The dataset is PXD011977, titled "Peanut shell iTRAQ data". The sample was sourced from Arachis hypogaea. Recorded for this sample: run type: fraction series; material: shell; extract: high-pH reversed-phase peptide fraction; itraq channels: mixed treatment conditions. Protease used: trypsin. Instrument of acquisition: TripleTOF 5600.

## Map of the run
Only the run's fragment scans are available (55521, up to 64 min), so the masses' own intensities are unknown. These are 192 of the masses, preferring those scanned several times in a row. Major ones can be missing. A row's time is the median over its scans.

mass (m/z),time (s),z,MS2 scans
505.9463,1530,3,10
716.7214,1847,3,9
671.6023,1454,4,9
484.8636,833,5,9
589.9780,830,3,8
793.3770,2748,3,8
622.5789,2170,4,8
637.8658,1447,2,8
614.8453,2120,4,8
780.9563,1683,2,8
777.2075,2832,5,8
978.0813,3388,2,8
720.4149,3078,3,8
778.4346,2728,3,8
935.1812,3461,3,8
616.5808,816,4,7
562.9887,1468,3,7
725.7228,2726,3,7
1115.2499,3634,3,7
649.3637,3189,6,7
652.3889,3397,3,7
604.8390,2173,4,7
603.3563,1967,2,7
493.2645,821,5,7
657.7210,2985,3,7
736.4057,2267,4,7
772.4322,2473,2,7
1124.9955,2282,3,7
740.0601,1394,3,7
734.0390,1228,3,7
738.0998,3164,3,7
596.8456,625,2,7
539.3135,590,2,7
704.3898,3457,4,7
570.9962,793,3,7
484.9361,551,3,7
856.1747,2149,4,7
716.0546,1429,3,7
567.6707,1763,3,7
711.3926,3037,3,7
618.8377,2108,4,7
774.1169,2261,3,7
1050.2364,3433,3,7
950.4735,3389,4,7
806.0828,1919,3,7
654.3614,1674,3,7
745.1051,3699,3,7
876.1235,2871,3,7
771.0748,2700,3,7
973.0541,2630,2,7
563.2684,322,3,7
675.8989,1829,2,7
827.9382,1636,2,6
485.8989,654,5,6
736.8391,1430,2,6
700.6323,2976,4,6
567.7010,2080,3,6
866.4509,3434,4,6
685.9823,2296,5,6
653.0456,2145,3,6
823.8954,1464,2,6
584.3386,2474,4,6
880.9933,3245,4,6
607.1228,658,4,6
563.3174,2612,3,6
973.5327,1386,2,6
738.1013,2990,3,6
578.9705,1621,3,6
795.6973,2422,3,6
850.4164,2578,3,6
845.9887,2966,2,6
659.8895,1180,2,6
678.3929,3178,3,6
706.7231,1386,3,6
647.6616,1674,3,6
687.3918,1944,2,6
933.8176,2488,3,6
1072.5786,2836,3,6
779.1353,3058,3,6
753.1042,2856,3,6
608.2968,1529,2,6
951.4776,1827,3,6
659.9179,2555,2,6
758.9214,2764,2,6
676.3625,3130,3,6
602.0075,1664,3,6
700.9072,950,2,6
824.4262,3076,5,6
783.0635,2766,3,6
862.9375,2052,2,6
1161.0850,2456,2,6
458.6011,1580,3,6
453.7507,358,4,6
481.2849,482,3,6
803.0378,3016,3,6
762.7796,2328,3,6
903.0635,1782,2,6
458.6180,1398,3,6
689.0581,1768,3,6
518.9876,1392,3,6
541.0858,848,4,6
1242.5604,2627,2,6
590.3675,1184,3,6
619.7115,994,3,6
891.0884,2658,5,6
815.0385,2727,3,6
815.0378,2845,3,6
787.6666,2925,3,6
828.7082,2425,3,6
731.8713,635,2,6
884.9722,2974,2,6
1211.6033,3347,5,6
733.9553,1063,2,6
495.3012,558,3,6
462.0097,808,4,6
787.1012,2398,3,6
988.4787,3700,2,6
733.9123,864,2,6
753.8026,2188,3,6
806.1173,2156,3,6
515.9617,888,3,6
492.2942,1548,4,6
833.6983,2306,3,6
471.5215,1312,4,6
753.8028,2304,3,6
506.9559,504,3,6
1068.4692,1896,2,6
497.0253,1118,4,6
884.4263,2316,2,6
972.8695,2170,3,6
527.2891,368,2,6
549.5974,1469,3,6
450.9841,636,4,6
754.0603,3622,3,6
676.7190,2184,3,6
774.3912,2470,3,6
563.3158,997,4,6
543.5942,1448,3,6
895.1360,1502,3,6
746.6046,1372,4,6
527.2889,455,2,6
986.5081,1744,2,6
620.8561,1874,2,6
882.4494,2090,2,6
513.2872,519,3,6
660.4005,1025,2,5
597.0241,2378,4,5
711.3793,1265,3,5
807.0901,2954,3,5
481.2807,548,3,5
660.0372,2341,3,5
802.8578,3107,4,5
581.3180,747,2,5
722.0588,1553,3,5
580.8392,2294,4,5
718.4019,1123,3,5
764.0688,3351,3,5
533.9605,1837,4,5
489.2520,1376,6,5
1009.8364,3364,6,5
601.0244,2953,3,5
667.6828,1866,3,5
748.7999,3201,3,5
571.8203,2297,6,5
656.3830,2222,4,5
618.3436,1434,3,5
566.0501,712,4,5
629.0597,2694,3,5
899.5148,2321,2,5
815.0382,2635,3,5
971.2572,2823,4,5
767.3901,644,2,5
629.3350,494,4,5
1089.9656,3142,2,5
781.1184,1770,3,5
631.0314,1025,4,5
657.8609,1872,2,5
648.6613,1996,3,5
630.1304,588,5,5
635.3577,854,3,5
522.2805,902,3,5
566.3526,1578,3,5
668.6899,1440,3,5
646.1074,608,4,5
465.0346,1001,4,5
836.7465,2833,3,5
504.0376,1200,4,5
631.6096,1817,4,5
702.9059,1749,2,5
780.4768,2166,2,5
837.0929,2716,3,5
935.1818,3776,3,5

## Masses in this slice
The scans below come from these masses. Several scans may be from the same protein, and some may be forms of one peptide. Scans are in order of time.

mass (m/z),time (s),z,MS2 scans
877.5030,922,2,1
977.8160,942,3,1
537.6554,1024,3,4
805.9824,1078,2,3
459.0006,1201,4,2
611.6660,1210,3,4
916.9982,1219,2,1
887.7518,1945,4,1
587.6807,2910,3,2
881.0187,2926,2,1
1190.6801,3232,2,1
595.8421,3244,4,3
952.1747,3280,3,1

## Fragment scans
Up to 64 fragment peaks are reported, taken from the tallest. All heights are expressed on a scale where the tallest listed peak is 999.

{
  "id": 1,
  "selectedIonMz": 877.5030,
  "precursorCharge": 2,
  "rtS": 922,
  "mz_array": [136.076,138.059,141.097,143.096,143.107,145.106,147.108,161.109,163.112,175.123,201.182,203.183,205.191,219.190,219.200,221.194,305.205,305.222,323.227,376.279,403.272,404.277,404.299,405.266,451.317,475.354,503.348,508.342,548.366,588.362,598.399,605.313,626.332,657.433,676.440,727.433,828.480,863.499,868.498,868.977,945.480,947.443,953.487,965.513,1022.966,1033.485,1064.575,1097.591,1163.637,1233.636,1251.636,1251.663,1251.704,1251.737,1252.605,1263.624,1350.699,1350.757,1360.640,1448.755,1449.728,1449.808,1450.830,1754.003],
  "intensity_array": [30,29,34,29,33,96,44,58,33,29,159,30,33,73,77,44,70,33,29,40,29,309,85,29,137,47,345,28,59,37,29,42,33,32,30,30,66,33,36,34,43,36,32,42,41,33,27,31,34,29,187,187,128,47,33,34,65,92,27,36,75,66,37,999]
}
Hits: {"[+304.2054]-VVPGSGPEEFK[+304.2054]": "98%"}
Source protein: Acetyltransferase component of pyruvate dehydrogenase complex (Ahy_B09g095838, A0A444XGN0)
What each peak is: a1 (376.279); b1 (404.277); y1 (451.317); a2 (475.354); b2 (503.348); y9++ (626.332); b4 (657.433); y3 (727.433); prec-H2O++ (868.498); prec-NH3++ (868.977); y7 (1097.591); y9-H2O (1233.636); y9 (1251.663); y10 (1350.699); prec (1754.003)

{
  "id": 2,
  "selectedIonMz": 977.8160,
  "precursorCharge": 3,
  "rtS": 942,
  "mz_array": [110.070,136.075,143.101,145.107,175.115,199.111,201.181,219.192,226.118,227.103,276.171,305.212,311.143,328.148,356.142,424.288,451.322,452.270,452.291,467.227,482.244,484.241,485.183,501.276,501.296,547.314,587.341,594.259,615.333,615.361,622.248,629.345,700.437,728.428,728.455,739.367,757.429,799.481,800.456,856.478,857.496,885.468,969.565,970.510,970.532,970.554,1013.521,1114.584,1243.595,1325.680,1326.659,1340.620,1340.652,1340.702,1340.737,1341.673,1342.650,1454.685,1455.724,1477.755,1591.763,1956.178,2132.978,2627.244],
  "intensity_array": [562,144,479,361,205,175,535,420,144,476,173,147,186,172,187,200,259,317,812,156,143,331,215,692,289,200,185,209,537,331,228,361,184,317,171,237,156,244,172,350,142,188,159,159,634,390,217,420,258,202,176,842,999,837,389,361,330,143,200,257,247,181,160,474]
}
Hits: {"[+304.2054]-FYLAGNPEEEHPETQQQQPQTR": "99%"}
Source protein: Cupin type-1 domain-containing protein (Ahy_B02g058604, A0A445AEY9)
What each peak is: imm. H (110.070); imm. Y (136.075); y2 (276.171); tag ion (305.212); a1 (424.288); y4 (501.276); a2 (587.341); b2 (615.333); PEEEH internal (622.248); y5 (629.345); a3 (700.437); b3 (728.428); y12++ (739.367); b4 (799.481); b5 (856.478); y7 (885.468); b6 (970.532); y8 (1013.521); y10 (1243.595); b9 (1325.680); y11 (1340.652); b10 (1454.685); b11 (1591.763); y18 (2132.978)

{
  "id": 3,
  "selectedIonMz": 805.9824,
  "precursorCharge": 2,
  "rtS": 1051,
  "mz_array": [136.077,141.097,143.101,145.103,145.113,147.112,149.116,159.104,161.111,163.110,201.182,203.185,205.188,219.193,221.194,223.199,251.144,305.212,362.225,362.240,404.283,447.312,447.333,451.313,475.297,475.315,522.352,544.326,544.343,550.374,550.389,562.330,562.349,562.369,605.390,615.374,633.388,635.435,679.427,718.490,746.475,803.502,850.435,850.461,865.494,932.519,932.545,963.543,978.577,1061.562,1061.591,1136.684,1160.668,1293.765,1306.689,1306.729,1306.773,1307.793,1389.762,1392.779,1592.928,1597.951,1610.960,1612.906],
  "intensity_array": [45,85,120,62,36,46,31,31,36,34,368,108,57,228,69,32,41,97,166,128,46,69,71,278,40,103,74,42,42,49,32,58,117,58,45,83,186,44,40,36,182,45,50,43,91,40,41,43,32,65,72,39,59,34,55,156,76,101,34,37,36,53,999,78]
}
Hits: {"[+304.2054]-GLSAIGEEVK[+304.2054]": "99%"}
Source protein: Acetyltransferase component of pyruvate dehydrogenase complex (Ahy_B09g095838, A0A444XGN0)
What each peak is: tag ion (305.212); b1 (362.240); y1 (451.313); b2 (475.315); b3-H2O (544.343); y2 (550.389); b3 (562.349); a4 (605.390); b4-H2O (615.374); b4 (633.388); y3 (679.427); b5 (746.475); b6 (803.502); y5 (865.494); b7 (932.545); y6 (978.577); b8 (1061.591); b9 (1160.668); prec (1610.960)

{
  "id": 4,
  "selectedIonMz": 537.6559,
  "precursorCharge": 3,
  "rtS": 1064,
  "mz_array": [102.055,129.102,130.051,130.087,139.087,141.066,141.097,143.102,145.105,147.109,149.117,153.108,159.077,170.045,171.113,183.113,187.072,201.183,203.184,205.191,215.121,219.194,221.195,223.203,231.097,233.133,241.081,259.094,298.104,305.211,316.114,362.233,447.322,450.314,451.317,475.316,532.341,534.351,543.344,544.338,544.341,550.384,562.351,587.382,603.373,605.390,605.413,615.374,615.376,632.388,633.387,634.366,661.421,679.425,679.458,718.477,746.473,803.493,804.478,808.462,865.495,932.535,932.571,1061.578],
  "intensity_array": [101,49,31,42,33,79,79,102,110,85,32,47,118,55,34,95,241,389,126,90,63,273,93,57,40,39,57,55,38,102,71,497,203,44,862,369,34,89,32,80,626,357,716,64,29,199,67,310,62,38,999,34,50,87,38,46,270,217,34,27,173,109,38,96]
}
Same neutral mass as scan 3, at another charge and at about the same time. Recurring here: that scan's b5, b6, b7, b8, y1, y2, y3 and y5.
Hits: {"[+304.2054]-GLSAIGEEVK[+304.2054]": "99%"}
Source protein: Acetyltransferase component of pyruvate dehydrogenase complex (Ahy_B09g095838, A0A444XGN0)
What each peak is: imm. E (102.055); SA-H2O internal (141.066); SA internal (159.077); IG internal (171.113); GE internal (187.072); EE-CO internal (231.097); EE-H2O internal (241.081); EE internal (259.094); GEE-H2O internal (298.104); tag ion (305.211); GEE internal (316.114); b1 (362.233); a2 (447.322); y1 (451.317); b2 (475.316); a3 (534.351); b3-H2O (544.338); y2 (550.384); b3 (562.351); a4 (605.390); b4-H2O (615.376); b4 (633.387); y3-H2O (661.421); y3 (679.425); a5 (718.477); b5 (746.473); b6 (803.493); y4 (808.462); y5 (865.495); b7 (932.535); b8 (1061.578)

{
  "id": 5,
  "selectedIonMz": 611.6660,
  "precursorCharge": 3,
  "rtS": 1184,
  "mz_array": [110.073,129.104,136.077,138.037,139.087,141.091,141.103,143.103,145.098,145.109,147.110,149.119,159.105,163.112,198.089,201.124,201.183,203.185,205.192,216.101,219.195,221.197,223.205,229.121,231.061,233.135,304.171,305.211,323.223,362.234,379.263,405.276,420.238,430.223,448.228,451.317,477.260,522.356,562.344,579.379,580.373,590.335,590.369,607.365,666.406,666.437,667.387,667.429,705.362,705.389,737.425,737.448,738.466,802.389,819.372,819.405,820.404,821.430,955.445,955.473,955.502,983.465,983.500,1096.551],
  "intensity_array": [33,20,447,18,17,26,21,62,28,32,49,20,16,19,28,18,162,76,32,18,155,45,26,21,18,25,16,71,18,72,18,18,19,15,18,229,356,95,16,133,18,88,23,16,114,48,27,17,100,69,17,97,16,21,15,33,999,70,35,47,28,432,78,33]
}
Hits: {"[+304.2054]-GDIDDYLASGAK[+304.2054]": "99%"}
Source protein: Acetyltransferase component of pyruvate dehydrogenase complex (Ahy_B09g095838, A0A444XGN0)
What each peak is: imm. Y (136.077); DI-CO internal (201.124); DI internal (229.121); DD internal (231.061); tag ion (305.211); b1 (362.234); y1 (451.317); b2 (477.260); y2 (522.356); a3 (562.344); y3 (579.379); b3 (590.335); y4 (666.406); b4 (705.362); y5 (737.448); b5-H2O (802.389); b5 (820.404); a6 (955.473); b6 (983.465); b7 (1096.551)

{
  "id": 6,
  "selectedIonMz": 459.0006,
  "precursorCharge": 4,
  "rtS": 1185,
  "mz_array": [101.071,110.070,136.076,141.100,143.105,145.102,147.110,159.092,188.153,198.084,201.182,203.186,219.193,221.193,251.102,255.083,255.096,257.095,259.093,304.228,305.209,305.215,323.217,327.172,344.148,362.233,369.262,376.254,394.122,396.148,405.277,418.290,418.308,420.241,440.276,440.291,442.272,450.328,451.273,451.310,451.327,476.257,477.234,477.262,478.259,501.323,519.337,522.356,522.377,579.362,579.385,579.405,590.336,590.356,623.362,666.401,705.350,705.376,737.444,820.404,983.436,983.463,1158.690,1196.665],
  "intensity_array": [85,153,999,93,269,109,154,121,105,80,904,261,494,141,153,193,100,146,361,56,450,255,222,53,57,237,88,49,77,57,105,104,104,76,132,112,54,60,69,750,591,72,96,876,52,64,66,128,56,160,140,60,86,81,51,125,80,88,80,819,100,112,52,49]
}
Same neutral mass as scan 5, in a different charge state and at about the same time. Recurring here: that scan's b4, b5, b6, y1, y2, y3, y4 and y5.
Hits: {"[+304.2054]-GDIDDYLASGAK[+304.2054]": "99%"}
Source protein: Acetyltransferase component of pyruvate dehydrogenase complex (Ahy_B09g095838, A0A444XGN0)
What each peak is: imm. Y (136.076); tag ion (305.215); DID internal (344.148); b1 (362.233); DDY internal (394.122); y1 (451.310); b2 (477.262); y2 (522.356); y3 (579.385); b3 (590.336); y4 (666.401); b4 (705.376); y5 (737.444); b5 (820.404); b6 (983.463)

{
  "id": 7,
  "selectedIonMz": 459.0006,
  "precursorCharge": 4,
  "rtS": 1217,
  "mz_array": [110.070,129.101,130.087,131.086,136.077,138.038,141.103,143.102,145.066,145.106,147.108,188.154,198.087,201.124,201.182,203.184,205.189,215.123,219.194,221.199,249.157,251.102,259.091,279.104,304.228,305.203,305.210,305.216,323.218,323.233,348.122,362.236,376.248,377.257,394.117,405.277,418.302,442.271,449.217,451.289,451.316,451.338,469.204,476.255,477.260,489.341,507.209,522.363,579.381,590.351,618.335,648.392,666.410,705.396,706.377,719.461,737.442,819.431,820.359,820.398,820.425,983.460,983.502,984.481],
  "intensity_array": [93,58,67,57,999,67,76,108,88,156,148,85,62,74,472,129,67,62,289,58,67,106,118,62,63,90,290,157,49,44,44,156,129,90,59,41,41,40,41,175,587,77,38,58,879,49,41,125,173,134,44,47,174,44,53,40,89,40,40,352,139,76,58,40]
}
The same precursor as scan 6. Recurring here: that scan's b3, b5, b6, y1, y2, y3, y4 and y5.
Hits: {"[+304.2054]-GDIDDYLASGAK[+304.2054]": "99%"}
Source protein: Acetyltransferase component of pyruvate dehydrogenase complex (Ahy_B09g095838, A0A444XGN0)
What each peak is: imm. Y (136.077); tag ion (305.216); b1 (362.236); y1 (451.316); b2 (477.260); IDDY internal (507.209); y2 (522.363); y3 (579.381); b3 (590.351); y4-H2O (648.392); y4 (666.410); y5 (737.442); b5 (820.398); b6 (983.460)

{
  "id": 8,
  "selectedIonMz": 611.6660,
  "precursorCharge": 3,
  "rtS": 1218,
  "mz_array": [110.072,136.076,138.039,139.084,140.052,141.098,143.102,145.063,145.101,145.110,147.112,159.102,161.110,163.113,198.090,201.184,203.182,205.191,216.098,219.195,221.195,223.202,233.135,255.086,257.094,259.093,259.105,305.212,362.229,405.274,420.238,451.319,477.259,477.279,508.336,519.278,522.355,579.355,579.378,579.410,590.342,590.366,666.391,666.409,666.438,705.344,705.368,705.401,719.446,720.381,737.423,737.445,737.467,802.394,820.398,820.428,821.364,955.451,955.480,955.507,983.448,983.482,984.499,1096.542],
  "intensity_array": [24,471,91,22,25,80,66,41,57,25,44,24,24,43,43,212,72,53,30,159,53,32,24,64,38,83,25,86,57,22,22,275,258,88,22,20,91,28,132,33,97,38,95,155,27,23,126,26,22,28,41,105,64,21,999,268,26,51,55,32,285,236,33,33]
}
Same precursor as scan 5. Shared peaks include scan 5's b5, b6, b7, y1, y2, y3, y4 and y5.
Hits: {"[+304.2054]-GDIDDYLASGAK[+304.2054]": "99%"}
Source protein: Acetyltransferase component of pyruvate dehydrogenase complex (Ahy_B09g095838, A0A444XGN0)
What each peak is: imm. Y (136.076); ASG internal (216.098); tag ion (305.212); b1 (362.229); y1 (451.319); b2 (477.259); y2 (522.355); y3 (579.378); b3 (590.342); y4 (666.409); b4 (705.368); y5-H2O (719.446); y5 (737.445); b5-H2O (802.394); b5 (820.398); b6 (983.448); b7 (1096.542)

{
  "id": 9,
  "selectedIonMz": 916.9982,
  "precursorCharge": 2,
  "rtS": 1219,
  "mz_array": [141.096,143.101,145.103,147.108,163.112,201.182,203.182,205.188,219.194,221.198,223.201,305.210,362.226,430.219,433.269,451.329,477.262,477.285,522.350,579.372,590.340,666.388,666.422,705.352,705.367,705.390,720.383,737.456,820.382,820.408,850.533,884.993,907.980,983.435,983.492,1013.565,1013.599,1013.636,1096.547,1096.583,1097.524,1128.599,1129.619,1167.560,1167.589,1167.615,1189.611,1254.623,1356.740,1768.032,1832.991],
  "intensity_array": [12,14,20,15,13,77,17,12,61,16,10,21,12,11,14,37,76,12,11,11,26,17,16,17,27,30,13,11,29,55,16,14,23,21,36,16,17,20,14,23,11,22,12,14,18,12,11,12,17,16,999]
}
The same neutral mass as scan 5, at another charge. The peaks in common include that scan's b3, b4, b5, b7, y2, y3, y4 and y5.
Hits: {"[+304.2054]-GDIDDYLASGAK[+304.2054]": "99%"}
Source protein: Acetyltransferase component of pyruvate dehydrogenase complex (Ahy_B09g095838, A0A444XGN0)
What each peak is: b2 (477.262); y2 (522.350); y3 (579.372); b3 (590.340); y4 (666.422); b4 (705.367); y5 (737.456); b5 (820.408); y6 (850.533); prec-H2O++ (907.980); y7 (1013.599); b7 (1096.547); y8 (1128.599); b8 (1167.589); b9 (1254.623); y10 (1356.740); prec (1832.991)

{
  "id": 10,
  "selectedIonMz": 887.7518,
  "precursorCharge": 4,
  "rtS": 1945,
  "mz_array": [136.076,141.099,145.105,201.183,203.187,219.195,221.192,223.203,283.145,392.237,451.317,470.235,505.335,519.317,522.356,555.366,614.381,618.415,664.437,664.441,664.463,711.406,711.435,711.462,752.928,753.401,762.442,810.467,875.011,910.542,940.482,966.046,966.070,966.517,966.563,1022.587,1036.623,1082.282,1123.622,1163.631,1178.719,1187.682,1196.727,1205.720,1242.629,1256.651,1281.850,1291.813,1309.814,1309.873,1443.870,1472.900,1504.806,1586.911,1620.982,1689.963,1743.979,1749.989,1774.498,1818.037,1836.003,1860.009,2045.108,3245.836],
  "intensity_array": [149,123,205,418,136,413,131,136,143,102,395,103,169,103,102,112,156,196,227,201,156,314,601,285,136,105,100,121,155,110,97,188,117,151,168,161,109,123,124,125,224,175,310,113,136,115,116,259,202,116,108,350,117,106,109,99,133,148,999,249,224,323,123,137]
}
Hits: {"[+304.2054]-SLLATAERPFPVSAN[+0.9840]AIPANVSGLSN[+0.9840]GK[+304.2054]R": "75%"}
Source protein: Pre-mRNA-processing factor 19 (Ahy_A02g007247, A0A445EC65), if the peptide is right
What each peak is: b2 (505.335); b3 (618.415); y3 (664.441); y12++ (752.928); y4-NH3 (762.442); b16++ (966.046); b17++ (1022.587); y7 (1036.623); y8 (1123.622); b20++ (1163.631); b12 (1586.911); prec++ (1774.498); b15 (1860.009)

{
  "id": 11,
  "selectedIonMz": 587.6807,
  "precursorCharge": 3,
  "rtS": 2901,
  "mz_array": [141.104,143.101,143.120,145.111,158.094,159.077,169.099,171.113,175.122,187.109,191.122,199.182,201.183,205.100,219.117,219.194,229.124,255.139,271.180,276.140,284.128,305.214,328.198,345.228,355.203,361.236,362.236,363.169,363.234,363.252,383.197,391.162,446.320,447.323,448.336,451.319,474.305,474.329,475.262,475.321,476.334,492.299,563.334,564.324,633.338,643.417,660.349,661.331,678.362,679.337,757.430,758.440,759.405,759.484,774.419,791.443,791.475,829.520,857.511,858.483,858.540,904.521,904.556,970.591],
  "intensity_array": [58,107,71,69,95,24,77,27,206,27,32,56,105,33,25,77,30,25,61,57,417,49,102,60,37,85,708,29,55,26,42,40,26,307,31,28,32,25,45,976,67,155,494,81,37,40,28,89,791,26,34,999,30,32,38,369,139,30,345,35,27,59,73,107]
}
Hits: {"[+304.2054]-GIPADVLIN[+0.9840]AFGLR": "99%"}
Source protein: Cupin type-1 domain-containing protein (Ahy_B02g058604, A0A445AEY9)
What each peak is: PA-CO internal (141.104); GL-CO internal (143.120); y1-NH3 (158.094); PA internal (169.099); GL internal (171.113); y1 (175.122); FG internal (205.100); y2-NH3 (271.180); PAD internal (284.128); tag ion (305.214); y3-NH3 (328.198); y3 (345.228); b1 (362.236); PADV internal (383.197); N[+0.9840]AFG internal (391.162); a2 (447.323); y4-NH3 (475.262); b2 (475.321); y4 (492.299); y5 (563.334); b4 (643.417); y6-NH3 (661.331); y6 (678.362); b5 (758.440); y7-NH3 (774.419); y7 (791.443); a6 (829.520); b6 (857.511); y8 (904.521); b7 (970.591)

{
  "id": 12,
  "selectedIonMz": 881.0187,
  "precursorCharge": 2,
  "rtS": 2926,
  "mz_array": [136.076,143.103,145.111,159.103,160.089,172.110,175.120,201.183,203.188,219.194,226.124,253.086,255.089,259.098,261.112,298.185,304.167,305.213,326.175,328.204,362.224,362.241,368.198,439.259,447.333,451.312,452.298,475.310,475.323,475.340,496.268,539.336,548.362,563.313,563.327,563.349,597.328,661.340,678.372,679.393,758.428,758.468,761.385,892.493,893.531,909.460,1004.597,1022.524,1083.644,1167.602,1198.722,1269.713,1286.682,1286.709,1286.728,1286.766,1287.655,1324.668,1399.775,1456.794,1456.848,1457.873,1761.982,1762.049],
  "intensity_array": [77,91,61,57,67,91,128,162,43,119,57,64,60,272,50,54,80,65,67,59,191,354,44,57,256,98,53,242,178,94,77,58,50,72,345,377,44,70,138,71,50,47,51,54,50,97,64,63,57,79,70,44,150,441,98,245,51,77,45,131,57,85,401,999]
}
The same neutral mass as scan 11, at another charge and at about the same time. Shared peaks include scan 11's b2, b5, y1 and y5.
Hits: {"[+304.2054]-GIPADVLIN[+0.9840]AFGLR": "50%"}
Source protein: Cupin type-1 domain-containing protein (Ahy_B02g058604, A0A445AEY9), if the peptide is right
What each peak is: y1 (175.120); tag ion (305.213); y3-NH3 (328.204); b2 (475.323); y5 (563.327); y6-NH3 (661.340); b5 (758.428); b9 (1198.722); b10 (1269.713); y12 (1286.709); y13 (1399.775); b12-NH3 (1456.794)

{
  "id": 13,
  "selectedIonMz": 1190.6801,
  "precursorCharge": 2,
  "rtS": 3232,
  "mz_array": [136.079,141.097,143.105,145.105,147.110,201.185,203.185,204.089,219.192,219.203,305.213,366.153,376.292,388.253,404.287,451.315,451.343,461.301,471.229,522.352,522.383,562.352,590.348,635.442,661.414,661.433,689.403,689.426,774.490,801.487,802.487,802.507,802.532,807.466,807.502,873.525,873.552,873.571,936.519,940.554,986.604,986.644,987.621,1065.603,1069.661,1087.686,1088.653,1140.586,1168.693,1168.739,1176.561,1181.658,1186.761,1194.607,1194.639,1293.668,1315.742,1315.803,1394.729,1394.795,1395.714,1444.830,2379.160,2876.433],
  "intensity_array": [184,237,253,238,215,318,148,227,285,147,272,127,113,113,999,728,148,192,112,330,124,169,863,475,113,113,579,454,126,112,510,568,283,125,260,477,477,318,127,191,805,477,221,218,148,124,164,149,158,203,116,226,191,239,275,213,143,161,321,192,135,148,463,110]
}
Hits: {"[+304.2054]-VGEVIAITVEEEGDIAK[+304.2054]": "99%"}
Source protein: Acetyltransferase component of pyruvate dehydrogenase complex (Ahy_B09g095838, A0A444XGN0)
What each peak is: tag ion (305.213); a1 (376.292); b1 (404.287); y1 (451.315); b2 (461.301); y2 (522.352); a3 (562.352); b3 (590.348); y3 (635.442); a4 (661.414); b4 (689.403); b5 (802.507); y5 (807.502); b6 (873.525); y6 (936.519); b7 (986.604); b8-H2O (1069.661); b8 (1087.686); b9-H2O (1168.739); prec-H2O++ (1181.658); y8 (1194.607); y9 (1293.668); b10 (1315.803); y10 (1394.729); b11 (1444.830)

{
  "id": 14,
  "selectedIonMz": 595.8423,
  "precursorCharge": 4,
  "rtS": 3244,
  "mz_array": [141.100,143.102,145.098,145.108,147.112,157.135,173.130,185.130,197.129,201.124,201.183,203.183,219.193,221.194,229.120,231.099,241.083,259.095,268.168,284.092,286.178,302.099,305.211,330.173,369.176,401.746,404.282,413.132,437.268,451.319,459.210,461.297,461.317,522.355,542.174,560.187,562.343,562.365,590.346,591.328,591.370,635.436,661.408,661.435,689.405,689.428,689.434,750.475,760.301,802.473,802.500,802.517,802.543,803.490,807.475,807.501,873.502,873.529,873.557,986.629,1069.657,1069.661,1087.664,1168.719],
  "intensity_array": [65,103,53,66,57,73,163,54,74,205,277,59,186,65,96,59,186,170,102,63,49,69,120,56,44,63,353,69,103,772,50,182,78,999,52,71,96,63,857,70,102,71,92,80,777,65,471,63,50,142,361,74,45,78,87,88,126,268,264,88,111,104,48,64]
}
Same neutral mass as scan 13, in a different charge state and at about the same time. Shared peaks include that scan's b3, b4, b5, b6, b8, y1, y2 and y3.
Hits: {"[+304.2054]-VGEVIAITVEEEGDIAK[+304.2054]": "99%"}
Source protein: Acetyltransferase component of pyruvate dehydrogenase complex (Ahy_B09g095838, A0A444XGN0)
What each peak is: IA-CO internal (157.135); TV-CO internal (173.130); IA internal (185.130); TV internal (201.124); EV internal (229.120); AIT internal (286.178); EGD internal (302.099); tag ion (305.211); b1 (404.282); y1 (451.319); TVEE internal (459.210); b2 (461.297); y2 (522.355); a3 (562.343); b3 (590.346); prec-H2O++++ (591.328); y3 (635.436); b4 (689.405); y4 (750.475); b5 (802.500); y5 (807.475); b6 (873.529); b7 (986.629); b8-H2O (1069.657); b8 (1087.664); b9-H2O (1168.719)

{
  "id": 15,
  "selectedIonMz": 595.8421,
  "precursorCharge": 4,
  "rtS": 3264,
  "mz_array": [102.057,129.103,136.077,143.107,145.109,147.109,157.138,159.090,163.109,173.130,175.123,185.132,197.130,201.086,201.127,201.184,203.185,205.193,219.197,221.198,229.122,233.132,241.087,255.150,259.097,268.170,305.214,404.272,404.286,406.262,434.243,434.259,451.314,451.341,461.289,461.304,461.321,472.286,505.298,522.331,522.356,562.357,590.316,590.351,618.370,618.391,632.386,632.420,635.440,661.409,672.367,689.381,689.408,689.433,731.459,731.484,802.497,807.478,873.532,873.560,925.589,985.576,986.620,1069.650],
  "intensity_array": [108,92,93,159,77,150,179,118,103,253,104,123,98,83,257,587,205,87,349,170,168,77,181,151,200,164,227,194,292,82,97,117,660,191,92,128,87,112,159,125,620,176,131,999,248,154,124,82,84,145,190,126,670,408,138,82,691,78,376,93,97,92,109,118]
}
The same precursor as scan 14 and at about the same time. Shared peaks include scan 14's b4, b5, b6, b7, y1, y2, y3 and y5.
Hits: {"[+304.2054]-VGEVIAITVEEEGDIAK[+304.2054]": "99%"}
Source protein: Acetyltransferase component of pyruvate dehydrogenase complex (Ahy_B09g095838, A0A444XGN0)
What each peak is: tag ion (305.214); b1 (404.286); y1 (451.314); b2 (461.304); y2 (522.356); a3 (562.357); b3 (590.351); y3 (635.440); b4 (689.408); b5 (802.497); y5 (807.478); b6 (873.532); b7 (986.620); b8-H2O (1069.650)

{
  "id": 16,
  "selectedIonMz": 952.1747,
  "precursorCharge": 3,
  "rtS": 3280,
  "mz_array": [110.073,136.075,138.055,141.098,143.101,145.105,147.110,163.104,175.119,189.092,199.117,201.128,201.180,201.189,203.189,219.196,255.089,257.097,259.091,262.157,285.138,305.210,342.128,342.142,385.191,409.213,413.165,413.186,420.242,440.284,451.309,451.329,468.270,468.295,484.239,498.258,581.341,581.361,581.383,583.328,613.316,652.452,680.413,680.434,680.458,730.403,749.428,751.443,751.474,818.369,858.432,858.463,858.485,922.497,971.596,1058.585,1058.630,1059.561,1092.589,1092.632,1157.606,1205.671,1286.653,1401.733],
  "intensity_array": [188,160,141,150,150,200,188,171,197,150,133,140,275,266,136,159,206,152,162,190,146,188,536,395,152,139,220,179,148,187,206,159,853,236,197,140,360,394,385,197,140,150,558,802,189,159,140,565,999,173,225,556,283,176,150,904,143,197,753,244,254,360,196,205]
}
Hits: {"[+304.2054]-YLVAPEDIFTDEVSIGAFHAISR": "99%"}
Source protein: Subtilisin-like protease (Ahy_B04g073491, A0A444ZQU9)
What each peak is: imm. H (110.073); imm. Y (136.075); y1 (175.119); PED internal (342.128); APED internal (413.165); a1 (440.284); b1 (468.270); b2 (581.361); y5 (583.328); b3 (680.434); y6 (730.403); b4 (751.474); y8 (858.463); y10 (1058.585); b7 (1092.589); b8 (1205.671); y13 (1401.733)

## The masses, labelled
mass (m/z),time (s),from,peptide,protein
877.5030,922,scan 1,[+304.2054]-VVPGSGPEEFK[+304.2054],Acetyltransferase component of pyruvate dehydrogenase complex (A0A444XGN0)
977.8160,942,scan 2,[+304.2054]-FYLAGNPEEEHPETQQQQPQTR,Cupin type-1 domain-containing protein (A0A445AEY9)
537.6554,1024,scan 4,[+304.2054]-GLSAIGEEVK[+304.2054],Acetyltransferase component of pyruvate dehydrogenase complex (A0A444XGN0)
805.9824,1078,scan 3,[+304.2054]-GLSAIGEEVK[+304.2054],Acetyltransferase component of pyruvate dehydrogenase complex (A0A444XGN0)
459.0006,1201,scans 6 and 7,[+304.2054]-GDIDDYLASGAK[+304.2054],Acetyltransferase component of pyruvate dehydrogenase complex (A0A444XGN0)
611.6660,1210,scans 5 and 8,[+304.2054]-GDIDDYLASGAK[+304.2054],Acetyltransferase component of pyruvate dehydrogenase complex (A0A444XGN0)
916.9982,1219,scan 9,[+304.2054]-GDIDDYLASGAK[+304.2054],Acetyltransferase component of pyruvate dehydrogenase complex (A0A444XGN0)
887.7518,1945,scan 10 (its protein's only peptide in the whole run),[+304.2054]-SLLATAERPFPVSAN[+0.9840]AIPANVSGLSN[+0.9840]GK[+304.2054]R (uncertain),"Pre-mRNA-processing factor 19 (A0A445EC65), if the peptide is right (rests on one peptide)"
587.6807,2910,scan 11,[+304.2054]-GIPADVLIN[+0.9840]AFGLR,Cupin type-1 domain-containing protein (A0A445AEY9)
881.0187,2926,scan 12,[+304.2054]-GIPADVLIN[+0.9840]AFGLR (uncertain),"Cupin type-1 domain-containing protein (A0A445AEY9), if the peptide is right"
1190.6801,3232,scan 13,[+304.2054]-VGEVIAITVEEEGDIAK[+304.2054],Acetyltransferase component of pyruvate dehydrogenase complex (A0A444XGN0)
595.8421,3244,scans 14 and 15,[+304.2054]-VGEVIAITVEEEGDIAK[+304.2054],Acetyltransferase component of pyruvate dehydrogenase complex (A0A444XGN0)
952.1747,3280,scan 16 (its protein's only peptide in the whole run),[+304.2054]-YLVAPEDIFTDEVSIGAFHAISR,Subtilisin-like protease (A0A444ZQU9) (rests on one peptide)

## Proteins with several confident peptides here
- Scans 1, 3, 4, 5, 6, 7, 8, 9, 13, 14 and 15: 4 peptides of Acetyltransferase component of pyruvate dehydrogenase complex (Ahy_B09g095838, A0A444XGN0). These scans cover residues 182-198, 284-295, 428-437 and 493-503 of its 543 residues.
- Scans 2 and 11: 2 peptides of Cupin type-1 domain-containing protein (Ahy_B02g058604, A0A445AEY9). These scans cover residues 197-218 and 575-588 of its 620 residues. Scan 12 may belong here too.